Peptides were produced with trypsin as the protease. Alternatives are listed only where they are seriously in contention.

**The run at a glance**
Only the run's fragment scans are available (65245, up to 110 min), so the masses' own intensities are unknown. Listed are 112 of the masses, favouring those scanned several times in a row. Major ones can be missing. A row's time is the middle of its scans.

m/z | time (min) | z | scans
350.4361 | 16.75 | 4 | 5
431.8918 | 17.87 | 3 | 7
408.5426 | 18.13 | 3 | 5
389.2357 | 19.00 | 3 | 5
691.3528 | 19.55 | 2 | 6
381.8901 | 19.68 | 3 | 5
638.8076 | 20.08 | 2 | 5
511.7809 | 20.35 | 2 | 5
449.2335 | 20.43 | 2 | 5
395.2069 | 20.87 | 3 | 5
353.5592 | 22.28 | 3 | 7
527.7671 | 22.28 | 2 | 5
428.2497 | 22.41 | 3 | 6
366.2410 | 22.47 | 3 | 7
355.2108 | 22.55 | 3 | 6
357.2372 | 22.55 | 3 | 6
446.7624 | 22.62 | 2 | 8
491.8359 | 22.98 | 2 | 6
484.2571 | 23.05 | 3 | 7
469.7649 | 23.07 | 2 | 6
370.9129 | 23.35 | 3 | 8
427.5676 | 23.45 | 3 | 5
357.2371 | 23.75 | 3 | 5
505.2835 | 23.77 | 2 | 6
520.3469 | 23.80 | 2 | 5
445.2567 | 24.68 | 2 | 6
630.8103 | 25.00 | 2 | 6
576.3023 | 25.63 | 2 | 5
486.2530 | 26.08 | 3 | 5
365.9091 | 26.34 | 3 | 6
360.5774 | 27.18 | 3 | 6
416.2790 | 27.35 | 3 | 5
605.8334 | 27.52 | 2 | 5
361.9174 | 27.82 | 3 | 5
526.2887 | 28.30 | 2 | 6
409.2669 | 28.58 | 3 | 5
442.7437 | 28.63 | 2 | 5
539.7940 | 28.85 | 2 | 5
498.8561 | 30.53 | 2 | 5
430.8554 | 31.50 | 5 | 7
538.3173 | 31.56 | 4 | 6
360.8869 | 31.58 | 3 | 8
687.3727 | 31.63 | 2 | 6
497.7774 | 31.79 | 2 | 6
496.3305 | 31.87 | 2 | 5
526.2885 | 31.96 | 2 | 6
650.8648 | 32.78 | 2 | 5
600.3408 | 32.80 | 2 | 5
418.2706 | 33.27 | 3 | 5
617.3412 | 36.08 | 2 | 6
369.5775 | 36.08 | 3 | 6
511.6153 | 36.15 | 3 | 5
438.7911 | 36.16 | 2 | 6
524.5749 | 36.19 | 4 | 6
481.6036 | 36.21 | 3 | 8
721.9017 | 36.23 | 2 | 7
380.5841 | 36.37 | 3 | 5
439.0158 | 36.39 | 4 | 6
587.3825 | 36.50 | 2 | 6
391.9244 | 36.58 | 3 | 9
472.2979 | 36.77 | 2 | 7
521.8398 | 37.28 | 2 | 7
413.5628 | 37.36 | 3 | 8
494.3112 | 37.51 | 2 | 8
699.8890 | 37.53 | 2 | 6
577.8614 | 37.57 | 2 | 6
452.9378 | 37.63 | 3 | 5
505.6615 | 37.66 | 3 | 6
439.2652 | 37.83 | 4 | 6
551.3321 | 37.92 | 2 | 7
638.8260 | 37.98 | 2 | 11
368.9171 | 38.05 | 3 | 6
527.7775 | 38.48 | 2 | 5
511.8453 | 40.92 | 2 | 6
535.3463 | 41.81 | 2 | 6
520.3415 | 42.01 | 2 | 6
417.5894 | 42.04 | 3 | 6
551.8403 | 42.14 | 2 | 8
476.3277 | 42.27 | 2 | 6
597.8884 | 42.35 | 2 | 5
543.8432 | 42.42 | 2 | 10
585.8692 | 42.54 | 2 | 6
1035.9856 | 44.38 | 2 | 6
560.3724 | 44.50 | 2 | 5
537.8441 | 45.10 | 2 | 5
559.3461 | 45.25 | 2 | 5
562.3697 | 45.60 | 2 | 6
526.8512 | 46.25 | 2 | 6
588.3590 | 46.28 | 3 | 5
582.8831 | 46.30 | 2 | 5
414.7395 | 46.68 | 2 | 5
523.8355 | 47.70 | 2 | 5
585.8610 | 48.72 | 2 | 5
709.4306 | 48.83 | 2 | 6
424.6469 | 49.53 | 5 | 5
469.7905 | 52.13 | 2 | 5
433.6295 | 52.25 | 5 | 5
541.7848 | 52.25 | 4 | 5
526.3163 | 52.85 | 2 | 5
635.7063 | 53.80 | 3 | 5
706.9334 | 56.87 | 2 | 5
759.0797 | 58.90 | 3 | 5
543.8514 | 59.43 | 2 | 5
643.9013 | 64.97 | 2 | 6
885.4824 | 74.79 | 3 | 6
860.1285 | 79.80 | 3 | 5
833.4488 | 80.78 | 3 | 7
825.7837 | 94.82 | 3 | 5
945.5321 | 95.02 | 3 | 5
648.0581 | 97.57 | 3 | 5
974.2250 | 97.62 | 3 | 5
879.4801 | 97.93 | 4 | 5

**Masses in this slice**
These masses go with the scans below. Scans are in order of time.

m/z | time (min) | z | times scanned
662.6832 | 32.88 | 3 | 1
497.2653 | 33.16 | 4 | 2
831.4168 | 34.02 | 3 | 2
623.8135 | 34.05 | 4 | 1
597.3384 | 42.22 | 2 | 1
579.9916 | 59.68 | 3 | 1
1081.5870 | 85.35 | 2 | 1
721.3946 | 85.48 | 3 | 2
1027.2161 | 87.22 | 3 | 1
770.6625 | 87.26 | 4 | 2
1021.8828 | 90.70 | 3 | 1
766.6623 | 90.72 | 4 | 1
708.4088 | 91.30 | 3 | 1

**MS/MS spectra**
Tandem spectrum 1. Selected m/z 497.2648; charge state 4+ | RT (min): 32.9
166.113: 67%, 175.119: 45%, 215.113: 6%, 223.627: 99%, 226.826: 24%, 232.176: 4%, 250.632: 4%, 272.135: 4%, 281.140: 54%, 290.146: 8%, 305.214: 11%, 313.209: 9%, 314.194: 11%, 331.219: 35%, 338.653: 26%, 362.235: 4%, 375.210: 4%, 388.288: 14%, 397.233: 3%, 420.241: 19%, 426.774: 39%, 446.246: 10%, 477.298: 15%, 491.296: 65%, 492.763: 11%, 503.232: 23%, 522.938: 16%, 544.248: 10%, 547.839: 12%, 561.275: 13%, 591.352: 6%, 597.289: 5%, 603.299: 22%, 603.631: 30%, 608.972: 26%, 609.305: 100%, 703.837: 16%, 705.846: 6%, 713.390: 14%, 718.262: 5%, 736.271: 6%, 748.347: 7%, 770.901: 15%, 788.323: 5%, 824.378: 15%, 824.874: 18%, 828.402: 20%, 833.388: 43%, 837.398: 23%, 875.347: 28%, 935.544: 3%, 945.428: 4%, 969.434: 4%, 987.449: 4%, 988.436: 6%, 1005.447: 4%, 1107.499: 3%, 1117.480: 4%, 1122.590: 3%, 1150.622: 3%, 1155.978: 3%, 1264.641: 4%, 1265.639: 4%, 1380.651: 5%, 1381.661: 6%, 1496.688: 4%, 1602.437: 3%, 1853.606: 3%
Candidates:
#1 [+304.2071]-DK[+304.2071]EISEDDDRR 99%
Identified fragments:
166.11  y2²⁺
175.12  y1
215.11  y3-NH3²⁺
223.63  y3²⁺
272.14  y4-H2O²⁺
281.14  y4²⁺
305.21  tag ion
313.21  y2-H2O
314.19  y2-NH3
331.22  y2
338.65  y5²⁺
420.24  b1
426.77  b2²⁺
446.25  y3
491.30  b3²⁺
492.76  parent-H2O⁴⁺
503.23  y8²⁺
522.94  y10³⁺
544.25  y4-NH3
547.84  b4²⁺
561.28  y4
591.35  b5²⁺
713.39  b7²⁺
770.90  b8²⁺
788.32  y6-NH3
875.35  y7-NH3
987.45  y8-H2O
988.44  y8-NH3
1117.48  y9-NH3

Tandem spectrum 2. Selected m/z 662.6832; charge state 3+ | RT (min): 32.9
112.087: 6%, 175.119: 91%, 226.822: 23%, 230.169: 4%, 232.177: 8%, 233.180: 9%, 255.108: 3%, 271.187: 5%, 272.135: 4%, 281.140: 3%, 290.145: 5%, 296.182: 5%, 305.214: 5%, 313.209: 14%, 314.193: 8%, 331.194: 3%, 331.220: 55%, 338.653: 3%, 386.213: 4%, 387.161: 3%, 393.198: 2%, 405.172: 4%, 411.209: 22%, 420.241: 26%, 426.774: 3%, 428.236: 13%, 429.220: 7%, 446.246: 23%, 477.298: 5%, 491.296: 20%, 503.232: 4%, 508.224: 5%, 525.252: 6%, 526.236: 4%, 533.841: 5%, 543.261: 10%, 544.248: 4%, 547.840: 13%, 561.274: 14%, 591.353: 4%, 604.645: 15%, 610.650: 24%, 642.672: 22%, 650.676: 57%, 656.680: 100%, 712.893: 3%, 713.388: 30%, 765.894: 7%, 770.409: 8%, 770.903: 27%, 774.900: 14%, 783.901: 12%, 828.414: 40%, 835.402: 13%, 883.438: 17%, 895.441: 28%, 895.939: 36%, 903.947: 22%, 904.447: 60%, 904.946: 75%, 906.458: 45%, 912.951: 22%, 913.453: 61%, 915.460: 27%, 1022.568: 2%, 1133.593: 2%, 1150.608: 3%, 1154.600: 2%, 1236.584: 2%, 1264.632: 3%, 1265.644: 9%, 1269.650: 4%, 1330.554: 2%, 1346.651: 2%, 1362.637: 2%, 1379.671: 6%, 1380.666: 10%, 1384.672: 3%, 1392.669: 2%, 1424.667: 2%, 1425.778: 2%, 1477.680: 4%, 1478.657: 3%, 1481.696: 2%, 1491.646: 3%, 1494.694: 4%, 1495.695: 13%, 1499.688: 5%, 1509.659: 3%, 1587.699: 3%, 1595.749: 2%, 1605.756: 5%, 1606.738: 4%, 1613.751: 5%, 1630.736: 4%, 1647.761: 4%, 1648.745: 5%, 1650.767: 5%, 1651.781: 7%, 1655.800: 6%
The same neutral mass as scan 1, in a different charge state and at about the same time. Recurring here: that scan's b8²⁺, y1, y2, y3, y4, y4²⁺, y5²⁺ and y8²⁺.
Candidates:
#1 [+304.2071]-DK[+304.2071]EISEDDDRR 99%
Identified fragments:
112.09  immonium R-NH3
175.12  y1
272.14  y4-H2O²⁺
281.14  y4²⁺
305.21  tag ion
313.21  y2-H2O
314.19  y2-NH3
331.22  y2
338.65  y5²⁺
387.16  internal DDR
420.24  b1
426.77  b2²⁺
428.24  y3-H2O
429.22  y3-NH3
446.25  y3
491.30  b3²⁺
503.23  y8²⁺
543.26  y4-H2O
544.25  y4-NH3
547.84  b4²⁺
561.27  y4
591.35  b5²⁺
656.68  parent-H2O³⁺
713.39  b7²⁺
770.90  b8²⁺
774.90  y10-H2O²⁺
783.90  y10²⁺
828.41  b9²⁺
906.46  b10²⁺
1425.78  b7

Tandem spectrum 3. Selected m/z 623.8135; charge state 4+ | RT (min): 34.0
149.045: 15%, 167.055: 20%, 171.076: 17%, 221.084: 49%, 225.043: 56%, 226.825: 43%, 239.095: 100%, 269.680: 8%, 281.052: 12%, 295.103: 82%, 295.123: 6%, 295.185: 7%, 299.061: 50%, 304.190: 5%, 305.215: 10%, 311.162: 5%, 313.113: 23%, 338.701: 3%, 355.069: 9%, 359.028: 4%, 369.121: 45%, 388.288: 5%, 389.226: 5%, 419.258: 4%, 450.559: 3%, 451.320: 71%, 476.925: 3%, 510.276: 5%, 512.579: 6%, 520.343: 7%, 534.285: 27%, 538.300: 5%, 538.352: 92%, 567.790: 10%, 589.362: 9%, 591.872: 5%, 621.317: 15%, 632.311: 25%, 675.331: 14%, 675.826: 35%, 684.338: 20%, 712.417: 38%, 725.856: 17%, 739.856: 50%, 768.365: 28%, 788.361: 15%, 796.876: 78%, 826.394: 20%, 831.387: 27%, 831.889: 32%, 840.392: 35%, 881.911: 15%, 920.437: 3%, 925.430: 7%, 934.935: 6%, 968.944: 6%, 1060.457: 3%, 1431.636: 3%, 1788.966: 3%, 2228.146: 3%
Candidates:
#1 [+304.2071]-NDSIERDESQGGSTSSSK[+304.2071] 99%
Identified fragments:
269.68  y2²⁺
304.19  y3-H2O²⁺
305.22  tag ion
419.26  b1
451.32  y1
510.28  b6²⁺
520.34  y2-H2O
534.29  b2
538.35  y2
567.79  b7²⁺
621.32  b3
632.31  b8²⁺
675.83  b9²⁺
712.42  y4
739.86  b10²⁺
768.37  b11²⁺
788.36  b12-NH3²⁺
796.88  b12²⁺
831.39  b13-H2O²⁺
831.89  b13-H2O²⁺ iso1
840.39  b13²⁺
881.91  b14-H2O²⁺
925.43  b15-H2O²⁺
968.94  b16-H2O²⁺

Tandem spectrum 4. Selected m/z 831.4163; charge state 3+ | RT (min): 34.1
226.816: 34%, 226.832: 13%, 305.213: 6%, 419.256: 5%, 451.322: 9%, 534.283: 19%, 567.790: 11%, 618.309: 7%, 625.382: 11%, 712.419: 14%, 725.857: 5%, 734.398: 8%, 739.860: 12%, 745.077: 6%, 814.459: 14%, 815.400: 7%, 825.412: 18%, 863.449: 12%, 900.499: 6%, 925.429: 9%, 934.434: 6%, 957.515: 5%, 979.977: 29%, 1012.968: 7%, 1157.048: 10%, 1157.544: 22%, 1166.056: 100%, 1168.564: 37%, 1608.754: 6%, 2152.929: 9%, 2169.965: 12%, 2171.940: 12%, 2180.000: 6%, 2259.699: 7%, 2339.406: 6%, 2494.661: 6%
Same neutral mass as scan 3, in a different charge state and at about the same time. Recurring here: that scan's b1, b2, b7²⁺, b10²⁺, y1 and y4.
Candidates:
#1 [+304.2071]-NDSIERDESQGGSTSSSK[+304.2071] 99%
Identified fragments:
305.21  tag ion
419.26  b1
451.32  y1
534.28  b2
567.79  b7²⁺
625.38  y3
712.42  y4
734.40  b4
739.86  b10²⁺
815.40  y13²⁺
825.41  parent-H2O³⁺
863.45  b5
900.50  y6
925.43  b15-H2O²⁺
934.43  b15²⁺
957.52  y7
979.98  y16²⁺
1012.97  b17-NH3²⁺

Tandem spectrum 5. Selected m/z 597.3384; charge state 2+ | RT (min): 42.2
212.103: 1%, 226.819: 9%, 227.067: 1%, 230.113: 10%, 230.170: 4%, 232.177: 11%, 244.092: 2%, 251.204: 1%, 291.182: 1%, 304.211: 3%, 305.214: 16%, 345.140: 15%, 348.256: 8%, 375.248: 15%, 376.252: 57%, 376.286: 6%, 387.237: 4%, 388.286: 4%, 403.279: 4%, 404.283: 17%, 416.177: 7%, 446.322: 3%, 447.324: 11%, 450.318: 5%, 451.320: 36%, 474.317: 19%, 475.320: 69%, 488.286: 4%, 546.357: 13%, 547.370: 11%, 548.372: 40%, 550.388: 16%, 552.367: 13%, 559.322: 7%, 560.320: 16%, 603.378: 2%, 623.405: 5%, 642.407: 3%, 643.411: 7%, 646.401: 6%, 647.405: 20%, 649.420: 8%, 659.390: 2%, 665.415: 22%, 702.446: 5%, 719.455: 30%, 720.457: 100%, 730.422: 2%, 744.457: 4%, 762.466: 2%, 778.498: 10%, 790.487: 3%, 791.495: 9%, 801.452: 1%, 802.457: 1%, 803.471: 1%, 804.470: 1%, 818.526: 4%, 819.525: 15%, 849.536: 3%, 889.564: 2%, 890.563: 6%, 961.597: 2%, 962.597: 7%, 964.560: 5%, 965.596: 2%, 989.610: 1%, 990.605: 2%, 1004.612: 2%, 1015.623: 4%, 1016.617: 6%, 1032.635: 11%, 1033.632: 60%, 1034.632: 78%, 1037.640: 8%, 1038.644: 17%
Candidates:
#1 TQDAIDVK[+304.2071] 99%
Identified fragments:
212.10  b2-H2O
230.11  b2
305.21  tag ion
345.14  b3
416.18  b4
451.32  y1
550.39  y2
647.41  y3-H2O
665.42  y3
778.50  y4
849.54  y5
964.56  y6

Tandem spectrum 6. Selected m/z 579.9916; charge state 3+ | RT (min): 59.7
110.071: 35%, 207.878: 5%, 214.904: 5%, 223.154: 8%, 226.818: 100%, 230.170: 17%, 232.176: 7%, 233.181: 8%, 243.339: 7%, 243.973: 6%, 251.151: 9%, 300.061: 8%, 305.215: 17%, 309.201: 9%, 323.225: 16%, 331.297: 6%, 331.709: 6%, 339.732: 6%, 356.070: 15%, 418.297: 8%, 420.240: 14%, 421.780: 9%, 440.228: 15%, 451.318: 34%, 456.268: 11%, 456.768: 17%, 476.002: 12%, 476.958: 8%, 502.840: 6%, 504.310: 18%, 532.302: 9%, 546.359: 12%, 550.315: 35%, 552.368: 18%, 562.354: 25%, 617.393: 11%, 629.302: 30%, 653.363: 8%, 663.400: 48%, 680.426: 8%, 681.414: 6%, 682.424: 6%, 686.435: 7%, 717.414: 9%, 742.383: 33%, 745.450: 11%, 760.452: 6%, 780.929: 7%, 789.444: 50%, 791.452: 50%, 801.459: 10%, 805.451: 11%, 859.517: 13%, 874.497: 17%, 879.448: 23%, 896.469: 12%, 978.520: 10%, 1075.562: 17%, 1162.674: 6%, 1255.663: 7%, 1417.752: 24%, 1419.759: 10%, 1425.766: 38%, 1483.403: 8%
Candidates:
#1 [+304.2071]-SGTIPVHLYYQR 99%
Identified fragments:
110.07  immonium H
305.22  tag ion
440.23  y6²⁺
532.30  b3-H2O
550.32  b3
629.30  y4
663.40  b4
742.38  y5
760.45  b5
859.52  b6
879.45  y6
978.52  y7
1075.56  y8

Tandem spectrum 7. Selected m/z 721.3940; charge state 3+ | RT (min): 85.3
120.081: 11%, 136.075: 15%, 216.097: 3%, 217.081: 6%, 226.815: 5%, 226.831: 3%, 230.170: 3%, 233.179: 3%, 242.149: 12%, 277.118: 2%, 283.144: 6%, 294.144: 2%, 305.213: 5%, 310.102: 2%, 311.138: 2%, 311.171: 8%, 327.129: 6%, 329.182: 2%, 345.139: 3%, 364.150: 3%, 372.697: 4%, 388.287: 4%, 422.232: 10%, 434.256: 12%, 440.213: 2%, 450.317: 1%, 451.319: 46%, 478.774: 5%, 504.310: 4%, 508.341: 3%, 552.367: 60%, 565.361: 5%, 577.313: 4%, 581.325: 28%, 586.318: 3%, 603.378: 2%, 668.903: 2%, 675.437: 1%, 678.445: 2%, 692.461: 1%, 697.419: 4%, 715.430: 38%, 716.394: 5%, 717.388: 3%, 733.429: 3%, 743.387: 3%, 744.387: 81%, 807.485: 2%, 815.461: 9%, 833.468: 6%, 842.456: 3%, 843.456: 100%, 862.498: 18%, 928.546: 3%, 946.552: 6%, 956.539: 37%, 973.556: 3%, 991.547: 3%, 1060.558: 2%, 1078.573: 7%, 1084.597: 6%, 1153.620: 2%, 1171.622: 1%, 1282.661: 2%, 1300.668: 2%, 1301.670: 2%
Candidates:
#1 [+304.2071]-EFYVLQSEFYTK[+304.2071] 99%
Identified fragments:
120.08  immonium F
136.08  immonium Y
216.10  internal QS
217.08  internal SE
242.15  internal LQ
277.12  internal EF
283.14  internal FY-CO
305.21  tag ion
311.14  internal FY
311.17  internal LQS-H2O
327.13  internal QSE-H2O
329.18  internal LQS
345.14  internal QSE
364.15  internal SEF
434.26  b1
451.32  y1
552.37  y2
581.33  b2
697.42  y3-H2O
715.43  y3
716.39  a3
744.39  b3
815.46  a4
843.46  b4
862.50  y4
928.55  a5
956.54  b5
991.55  y5
1060.56  y6-H2O
1078.57  y6
1084.60  b6
1153.62  b7-H2O
1171.62  b7
1282.66  b8-H2O
1300.67  b8
1301.67  b8 iso1

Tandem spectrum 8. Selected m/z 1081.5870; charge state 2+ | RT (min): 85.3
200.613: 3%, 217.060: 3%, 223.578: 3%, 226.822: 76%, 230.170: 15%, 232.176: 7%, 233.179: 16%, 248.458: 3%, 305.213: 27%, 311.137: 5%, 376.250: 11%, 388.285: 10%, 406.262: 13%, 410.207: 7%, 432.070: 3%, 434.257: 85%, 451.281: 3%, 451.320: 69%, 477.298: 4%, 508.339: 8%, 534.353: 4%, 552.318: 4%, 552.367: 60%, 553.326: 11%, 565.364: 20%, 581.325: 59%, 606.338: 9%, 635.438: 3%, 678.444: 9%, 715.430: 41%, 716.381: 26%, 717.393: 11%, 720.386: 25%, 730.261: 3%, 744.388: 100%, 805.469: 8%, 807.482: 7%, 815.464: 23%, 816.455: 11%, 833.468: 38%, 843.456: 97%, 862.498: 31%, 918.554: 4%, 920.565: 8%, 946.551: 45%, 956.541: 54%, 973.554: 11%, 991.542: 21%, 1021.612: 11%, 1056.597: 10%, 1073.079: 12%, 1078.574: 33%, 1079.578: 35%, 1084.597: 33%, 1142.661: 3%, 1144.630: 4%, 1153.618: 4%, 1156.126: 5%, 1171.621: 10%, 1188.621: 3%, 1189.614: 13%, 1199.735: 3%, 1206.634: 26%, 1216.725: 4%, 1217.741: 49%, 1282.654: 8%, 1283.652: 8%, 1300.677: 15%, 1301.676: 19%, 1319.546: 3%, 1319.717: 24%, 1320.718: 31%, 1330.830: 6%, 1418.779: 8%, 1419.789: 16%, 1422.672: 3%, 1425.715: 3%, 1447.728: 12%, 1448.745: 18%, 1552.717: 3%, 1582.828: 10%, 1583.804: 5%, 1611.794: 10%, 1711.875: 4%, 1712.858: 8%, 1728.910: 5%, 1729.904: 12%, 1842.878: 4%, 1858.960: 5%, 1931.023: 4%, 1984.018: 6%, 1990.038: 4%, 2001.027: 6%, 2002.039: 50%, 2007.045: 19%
The same neutral mass as scan 7, in a different charge state and at about the same time. Shared peaks include scan 7's b7, b8, y1, y2, y3, y4, y5 and y6.
Candidates:
#1 [+304.2071]-EFYVLQSEFYTK[+304.2071] 99%
Identified fragments:
305.21  tag ion
311.14  internal FY
406.26  a1
410.21  internal FYV
434.26  b1
451.32  y1
534.35  y2-H2O
552.37  y2
553.33  a2
581.33  b2
715.43  y3
744.39  b3
815.46  a4
843.46  b4
862.50  y4
956.54  b5
991.54  y5
1056.60  a6
1073.08  parent-NH3²⁺
1078.57  y6
1079.58  y6 iso1
1084.60  b6
1153.62  b7-H2O
1171.62  b7
1188.62  y7-H2O
1189.61  y7-NH3
1206.63  y7
1282.65  b8-H2O
1283.65  b8-NH3
1300.68  b8
1301.68  b8 iso1
1319.72  y8
1320.72  y8 iso1
1418.78  y9
1728.91  y11

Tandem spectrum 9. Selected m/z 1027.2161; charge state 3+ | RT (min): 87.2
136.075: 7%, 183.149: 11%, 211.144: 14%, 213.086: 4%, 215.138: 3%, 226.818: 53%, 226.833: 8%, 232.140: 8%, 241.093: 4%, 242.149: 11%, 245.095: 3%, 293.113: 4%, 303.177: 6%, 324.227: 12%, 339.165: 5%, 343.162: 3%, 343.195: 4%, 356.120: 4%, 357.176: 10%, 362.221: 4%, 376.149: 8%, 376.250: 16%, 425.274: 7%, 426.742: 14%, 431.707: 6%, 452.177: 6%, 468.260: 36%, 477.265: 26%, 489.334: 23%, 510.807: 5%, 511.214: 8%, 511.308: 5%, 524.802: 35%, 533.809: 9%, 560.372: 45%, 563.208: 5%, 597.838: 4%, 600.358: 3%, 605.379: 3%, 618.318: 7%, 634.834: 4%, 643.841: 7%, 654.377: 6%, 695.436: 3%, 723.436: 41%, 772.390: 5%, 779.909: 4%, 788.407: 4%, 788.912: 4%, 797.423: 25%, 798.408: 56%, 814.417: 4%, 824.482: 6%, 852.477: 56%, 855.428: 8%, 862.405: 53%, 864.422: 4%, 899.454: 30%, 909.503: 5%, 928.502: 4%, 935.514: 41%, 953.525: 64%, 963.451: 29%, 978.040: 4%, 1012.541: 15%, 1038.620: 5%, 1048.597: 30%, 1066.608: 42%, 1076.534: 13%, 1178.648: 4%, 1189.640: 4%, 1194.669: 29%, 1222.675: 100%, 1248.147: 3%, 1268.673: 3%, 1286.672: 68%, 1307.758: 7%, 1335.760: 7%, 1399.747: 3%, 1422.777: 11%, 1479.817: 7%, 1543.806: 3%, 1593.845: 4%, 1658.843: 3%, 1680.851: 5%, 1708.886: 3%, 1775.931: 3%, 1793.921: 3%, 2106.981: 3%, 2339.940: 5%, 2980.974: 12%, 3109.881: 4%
Candidates:
#1 [+304.2071]-AIAYETIQLDNGSLPLLTPM[+15.9949]SEVAGR 99%
Identified fragments:
136.08  immonium Y
183.15  internal LP-CO
211.14  internal LP
215.14  internal TI
232.14  y2
242.15  internal IQ
245.10  internal PM[+15.9949]
293.11  internal YE
303.18  y3
324.23  internal LPL
343.16  internal LDN
343.20  internal TIQ
357.18  internal QLD
376.25  b1
425.27  internal PLLT
431.71  y8²⁺
489.33  b2
560.37  b3
618.32  y6
634.83  y12-H2O²⁺
643.84  y12²⁺
695.44  a4
723.44  b4
798.41  y8-CH4SO
824.48  a5
852.48  b5
862.41  y8
899.45  y9-CH4SO
935.51  b6-H2O
953.53  b6
963.45  y9
1012.54  y10-CH4SO
1038.62  a7
1048.60  b7-H2O
1066.61  b7
1076.53  y10
1194.67  b8
1222.68  y12-CH4SO
1268.67  y12-H2O
1286.67  y12
1307.76  b9
1335.76  y13-CH4SO
1399.75  y13
1422.78  b10
1479.82  y15-CH4SO
1543.81  y15
1593.85  b12
1708.89  y17-CH4SO
1775.93  b14-H2O

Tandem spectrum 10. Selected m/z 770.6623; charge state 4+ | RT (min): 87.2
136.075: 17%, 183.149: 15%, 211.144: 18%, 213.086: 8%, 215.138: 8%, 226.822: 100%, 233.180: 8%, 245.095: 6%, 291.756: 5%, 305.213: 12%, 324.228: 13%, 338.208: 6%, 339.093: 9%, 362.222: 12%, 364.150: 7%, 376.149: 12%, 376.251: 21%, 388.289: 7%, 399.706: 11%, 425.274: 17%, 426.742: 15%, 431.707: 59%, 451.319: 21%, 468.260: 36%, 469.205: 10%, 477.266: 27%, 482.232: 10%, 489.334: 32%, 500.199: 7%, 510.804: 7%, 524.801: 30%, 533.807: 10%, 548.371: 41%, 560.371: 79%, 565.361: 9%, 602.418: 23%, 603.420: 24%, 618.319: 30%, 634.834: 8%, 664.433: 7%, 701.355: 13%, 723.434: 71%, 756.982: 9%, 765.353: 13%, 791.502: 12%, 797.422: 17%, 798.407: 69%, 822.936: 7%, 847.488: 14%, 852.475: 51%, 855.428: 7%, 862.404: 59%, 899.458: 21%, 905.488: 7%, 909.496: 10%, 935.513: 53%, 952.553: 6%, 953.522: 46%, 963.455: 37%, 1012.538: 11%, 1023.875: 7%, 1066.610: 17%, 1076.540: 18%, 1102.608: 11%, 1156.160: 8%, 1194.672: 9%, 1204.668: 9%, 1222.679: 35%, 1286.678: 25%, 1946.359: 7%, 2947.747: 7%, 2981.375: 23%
Same neutral mass as scan 9, at another charge and at about the same time. Recurring here: that scan's b7, b8, y6, y8, y8²⁺, y9, y10 and y12.
Candidates:
#1 [+304.2071]-AIAYETIQLDNGSLPLLTPM[+15.9949]SEVAGR 99%
Identified fragments:
136.08  immonium Y
183.15  internal LP-CO
211.14  internal LP
215.14  internal TI
245.10  internal PM[+15.9949]
305.21  tag ion
324.23  internal LPL
364.15  internal AYE
376.25  b1
399.71  y8-CH4SO²⁺
425.27  internal PLLT
431.71  y8²⁺
482.23  y9²⁺
489.33  b2
560.37  b3
618.32  y6
634.83  y12-H2O²⁺
701.36  y7-CH4SO
723.43  b4
765.35  y7
798.41  y8-CH4SO
852.48  b5
862.40  y8
899.46  y9-CH4SO
935.51  b6-H2O
953.52  b6
963.46  y9
1012.54  y10-CH4SO
1066.61  b7
1076.54  y10
1194.67  b8
1222.68  y12-CH4SO
1286.68  y12

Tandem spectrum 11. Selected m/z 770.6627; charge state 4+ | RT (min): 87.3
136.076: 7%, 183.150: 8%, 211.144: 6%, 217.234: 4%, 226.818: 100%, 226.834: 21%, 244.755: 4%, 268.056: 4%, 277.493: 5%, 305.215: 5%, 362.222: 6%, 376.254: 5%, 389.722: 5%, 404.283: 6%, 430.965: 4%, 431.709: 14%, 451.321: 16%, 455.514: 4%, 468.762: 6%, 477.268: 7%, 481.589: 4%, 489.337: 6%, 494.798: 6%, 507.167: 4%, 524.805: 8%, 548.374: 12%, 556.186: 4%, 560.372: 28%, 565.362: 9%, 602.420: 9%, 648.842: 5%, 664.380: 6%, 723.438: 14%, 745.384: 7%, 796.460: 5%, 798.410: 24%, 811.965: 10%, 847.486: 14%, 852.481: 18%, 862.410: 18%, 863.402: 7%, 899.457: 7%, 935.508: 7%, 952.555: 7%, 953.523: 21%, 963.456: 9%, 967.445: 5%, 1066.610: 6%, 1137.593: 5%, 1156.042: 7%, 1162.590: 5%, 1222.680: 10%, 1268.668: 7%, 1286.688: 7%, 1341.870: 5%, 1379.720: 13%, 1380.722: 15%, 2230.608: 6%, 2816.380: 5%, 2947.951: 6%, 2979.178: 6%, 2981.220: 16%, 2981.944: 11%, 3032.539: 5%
The same precursor as scan 10 and at about the same time. The peaks in common include scan 10's b4, b5, b6, b7, y8, y8²⁺, y9 and y12.
Candidates:
#1 [+304.2071]-AIAYETIQLDNGSLPLLTPM[+15.9949]SEVAGR 90%
Identified fragments:
136.08  immonium Y
305.22  tag ion
376.25  b1
431.71  y8²⁺
489.34  b2
560.37  b3
723.44  b4
798.41  y8-CH4SO
852.48  b5
862.41  y8
899.46  y9-CH4SO
935.51  b6-H2O
953.52  b6
963.46  y9
1066.61  b7
1222.68  y12-CH4SO
1268.67  y12-H2O
1286.69  y12

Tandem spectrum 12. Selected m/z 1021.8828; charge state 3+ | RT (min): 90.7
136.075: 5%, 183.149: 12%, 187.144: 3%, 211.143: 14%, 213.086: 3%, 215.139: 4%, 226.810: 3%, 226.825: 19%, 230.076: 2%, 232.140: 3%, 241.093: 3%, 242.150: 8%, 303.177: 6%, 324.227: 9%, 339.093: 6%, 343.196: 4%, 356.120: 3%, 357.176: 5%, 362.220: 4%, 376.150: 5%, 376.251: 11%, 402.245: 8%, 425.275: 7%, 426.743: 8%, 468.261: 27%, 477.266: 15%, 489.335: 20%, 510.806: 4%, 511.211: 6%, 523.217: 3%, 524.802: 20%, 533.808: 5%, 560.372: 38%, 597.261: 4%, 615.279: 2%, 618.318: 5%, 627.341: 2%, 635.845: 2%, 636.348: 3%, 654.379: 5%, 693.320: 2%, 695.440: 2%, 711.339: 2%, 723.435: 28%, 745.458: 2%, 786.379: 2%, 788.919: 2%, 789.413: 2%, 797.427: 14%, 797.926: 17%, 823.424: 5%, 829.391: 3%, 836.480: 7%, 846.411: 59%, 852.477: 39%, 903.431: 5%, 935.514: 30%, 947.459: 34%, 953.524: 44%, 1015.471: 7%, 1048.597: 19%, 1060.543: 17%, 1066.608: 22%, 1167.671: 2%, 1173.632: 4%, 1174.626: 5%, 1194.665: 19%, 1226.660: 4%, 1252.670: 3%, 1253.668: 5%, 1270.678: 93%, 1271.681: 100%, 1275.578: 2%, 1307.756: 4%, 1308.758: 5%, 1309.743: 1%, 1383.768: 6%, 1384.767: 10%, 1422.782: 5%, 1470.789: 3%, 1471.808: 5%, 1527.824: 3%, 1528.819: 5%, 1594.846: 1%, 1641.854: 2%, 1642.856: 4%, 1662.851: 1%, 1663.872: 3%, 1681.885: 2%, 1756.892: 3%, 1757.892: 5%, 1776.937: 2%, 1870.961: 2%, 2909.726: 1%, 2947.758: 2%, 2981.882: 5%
Compared with scan 10, the neutral mass is about 15.99 Da lighter. The peaks in common include that scan's b2, b3, b4, b5, b6, b7, b8 and y6. Moved by the same mass: that scan's y8 to 846.41, y9 to 947.46, y10 to 1060.54, y12 to 1270.68.
Candidates:
#1 [+304.2071]-AIAYETIQLDNGSLPLLTPMSEVAGR 99%
Identified fragments:
136.08  immonium Y
183.15  internal LP-CO
187.14  internal TI-CO
211.14  internal LP
215.14  internal TI
230.08  internal DN
232.14  y2
242.15  internal IQ
303.18  y3
324.23  internal LPL
343.20  internal TIQ
357.18  internal QLD
376.25  b1
402.25  y4
425.28  internal PLLT
489.34  b2
560.37  b3
615.28  internal PMSEVA
618.32  y6
635.85  y12²⁺
695.44  a4
723.44  b4
829.39  y8-NH3
846.41  y8
852.48  b5
935.51  b6-H2O
947.46  y9
953.52  b6
1048.60  b7-H2O
1060.54  y10
1066.61  b7
1173.63  y11
1174.63  y11 iso1
1194.67  b8
1252.67  y12-H2O
1270.68  y12
1271.68  y12 iso1
1307.76  b9
1308.76  b9 iso1
1383.77  y13
1384.77  y13 iso1
1422.78  b10
1470.79  y14
1527.82  y15
1528.82  y15 iso1
1641.85  y16
1642.86  y16 iso1
1662.85  b13-H2O
1756.89  y17
1757.89  y17 iso1
1776.94  b14-NH3

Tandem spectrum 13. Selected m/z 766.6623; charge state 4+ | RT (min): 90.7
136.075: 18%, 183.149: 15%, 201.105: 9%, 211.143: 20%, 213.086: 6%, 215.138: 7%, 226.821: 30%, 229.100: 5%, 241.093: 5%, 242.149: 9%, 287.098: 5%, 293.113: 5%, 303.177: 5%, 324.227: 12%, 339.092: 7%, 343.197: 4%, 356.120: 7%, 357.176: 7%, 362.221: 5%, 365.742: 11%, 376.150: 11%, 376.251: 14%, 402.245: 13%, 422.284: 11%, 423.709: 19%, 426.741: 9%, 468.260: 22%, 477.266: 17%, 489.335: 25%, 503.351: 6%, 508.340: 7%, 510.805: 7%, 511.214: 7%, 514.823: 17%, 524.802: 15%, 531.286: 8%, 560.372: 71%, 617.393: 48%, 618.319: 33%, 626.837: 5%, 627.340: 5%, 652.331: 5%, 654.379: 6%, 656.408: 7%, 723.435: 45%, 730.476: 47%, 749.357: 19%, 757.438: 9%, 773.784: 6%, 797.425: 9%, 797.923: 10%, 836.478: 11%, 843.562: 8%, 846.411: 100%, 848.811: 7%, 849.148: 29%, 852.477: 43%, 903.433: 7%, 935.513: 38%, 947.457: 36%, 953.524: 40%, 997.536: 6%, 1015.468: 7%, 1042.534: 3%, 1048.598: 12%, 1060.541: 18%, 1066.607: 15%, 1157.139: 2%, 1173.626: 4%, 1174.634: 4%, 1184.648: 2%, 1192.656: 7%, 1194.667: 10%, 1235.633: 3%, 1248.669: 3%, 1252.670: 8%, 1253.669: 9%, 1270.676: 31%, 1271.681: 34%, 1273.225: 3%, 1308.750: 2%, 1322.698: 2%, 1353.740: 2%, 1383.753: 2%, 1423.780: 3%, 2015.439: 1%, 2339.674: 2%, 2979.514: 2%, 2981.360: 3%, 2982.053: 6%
Same neutral mass as scan 12, at another charge and at about the same time. Recurring here: that scan's y4, y6, y8, y9, y10, y11, y12 and y13.
Candidates:
#1 [+304.2071]-AIAYETIQLDNGSLPLLTPMSEVAGR 99%
Identified fragments:
136.08  immonium Y
183.15  internal LP-CO
201.11  internal PM-CO
211.14  internal LP
215.14  internal TI
229.10  internal PM
242.15  internal IQ
287.10  internal DNG
293.11  internal YE
303.18  y3
324.23  internal LPL
343.20  internal TIQ
357.18  internal QLD
376.25  b1
402.25  y4
423.71  y8²⁺
489.34  b2
531.29  y5
560.37  b3
618.32  y6
626.84  y12-H2O²⁺
627.34  y12-H2O²⁺ iso1
723.44  b4
749.36  y7
846.41  y8
852.48  b5
935.51  b6-H2O
947.46  y9
953.52  b6
1042.53  y10-H2O
1048.60  b7-H2O
1060.54  y10
1066.61  b7
1173.63  y11
1174.63  y11 iso1
1194.67  b8
1252.67  y12-H2O
1253.67  y12-H2O iso1
1270.68  y12
1271.68  y12 iso1
1383.75  y13

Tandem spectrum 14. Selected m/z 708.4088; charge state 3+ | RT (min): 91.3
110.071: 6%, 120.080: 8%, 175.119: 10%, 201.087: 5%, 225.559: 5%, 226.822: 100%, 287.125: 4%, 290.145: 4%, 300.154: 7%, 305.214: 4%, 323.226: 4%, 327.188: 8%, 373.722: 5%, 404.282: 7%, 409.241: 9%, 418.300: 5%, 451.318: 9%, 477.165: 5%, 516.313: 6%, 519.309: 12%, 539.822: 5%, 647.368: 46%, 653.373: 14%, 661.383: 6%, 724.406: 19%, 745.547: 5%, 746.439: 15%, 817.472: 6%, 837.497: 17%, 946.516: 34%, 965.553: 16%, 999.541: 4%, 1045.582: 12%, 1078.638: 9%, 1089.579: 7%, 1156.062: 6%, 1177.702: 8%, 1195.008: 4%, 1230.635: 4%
Candidates:
#1 [+304.2071]-VN[+0.9840]QVAEVLQLAHLLDR 95%
Identified fragments:
110.07  immonium H
175.12  y1
201.09  internal AE
290.15  y2
300.15  internal VAE
305.21  tag ion
327.19  y5²⁺
404.28  b1
516.31  y4
519.31  b2
539.82  y9²⁺
647.37  b3
653.37  y5
724.41  y6
746.44  b4
817.47  b5
837.50  y7
946.52  b6
965.55  y8
1045.58  b7
1078.64  y9
1177.70  y10

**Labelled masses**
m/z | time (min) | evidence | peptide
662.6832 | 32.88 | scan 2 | [+304.2071]-DK[+304.2071]EISEDDDRR
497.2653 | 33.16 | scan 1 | [+304.2071]-DK[+304.2071]EISEDDDRR
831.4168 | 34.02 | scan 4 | [+304.2071]-NDSIERDESQGGSTSSSK[+304.2071]
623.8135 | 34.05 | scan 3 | [+304.2071]-NDSIERDESQGGSTSSSK[+304.2071]
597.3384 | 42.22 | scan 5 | TQDAIDVK[+304.2071]
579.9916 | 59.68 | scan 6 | [+304.2071]-SGTIPVHLYYQR
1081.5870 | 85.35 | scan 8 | [+304.2071]-EFYVLQSEFYTK[+304.2071]
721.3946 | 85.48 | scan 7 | [+304.2071]-EFYVLQSEFYTK[+304.2071]
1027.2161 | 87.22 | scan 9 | [+304.2071]-AIAYETIQLDNGSLPLLTPM[+15.9949]SEVAGR
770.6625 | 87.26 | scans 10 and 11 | [+304.2071]-AIAYETIQLDNGSLPLLTPM[+15.9949]SEVAGR
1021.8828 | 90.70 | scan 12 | [+304.2071]-AIAYETIQLDNGSLPLLTPMSEVAGR
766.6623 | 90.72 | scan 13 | [+304.2071]-AIAYETIQLDNGSLPLLTPMSEVAGR
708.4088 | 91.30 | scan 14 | [+304.2071]-VN[+0.9840]QVAEVLQLAHLLDR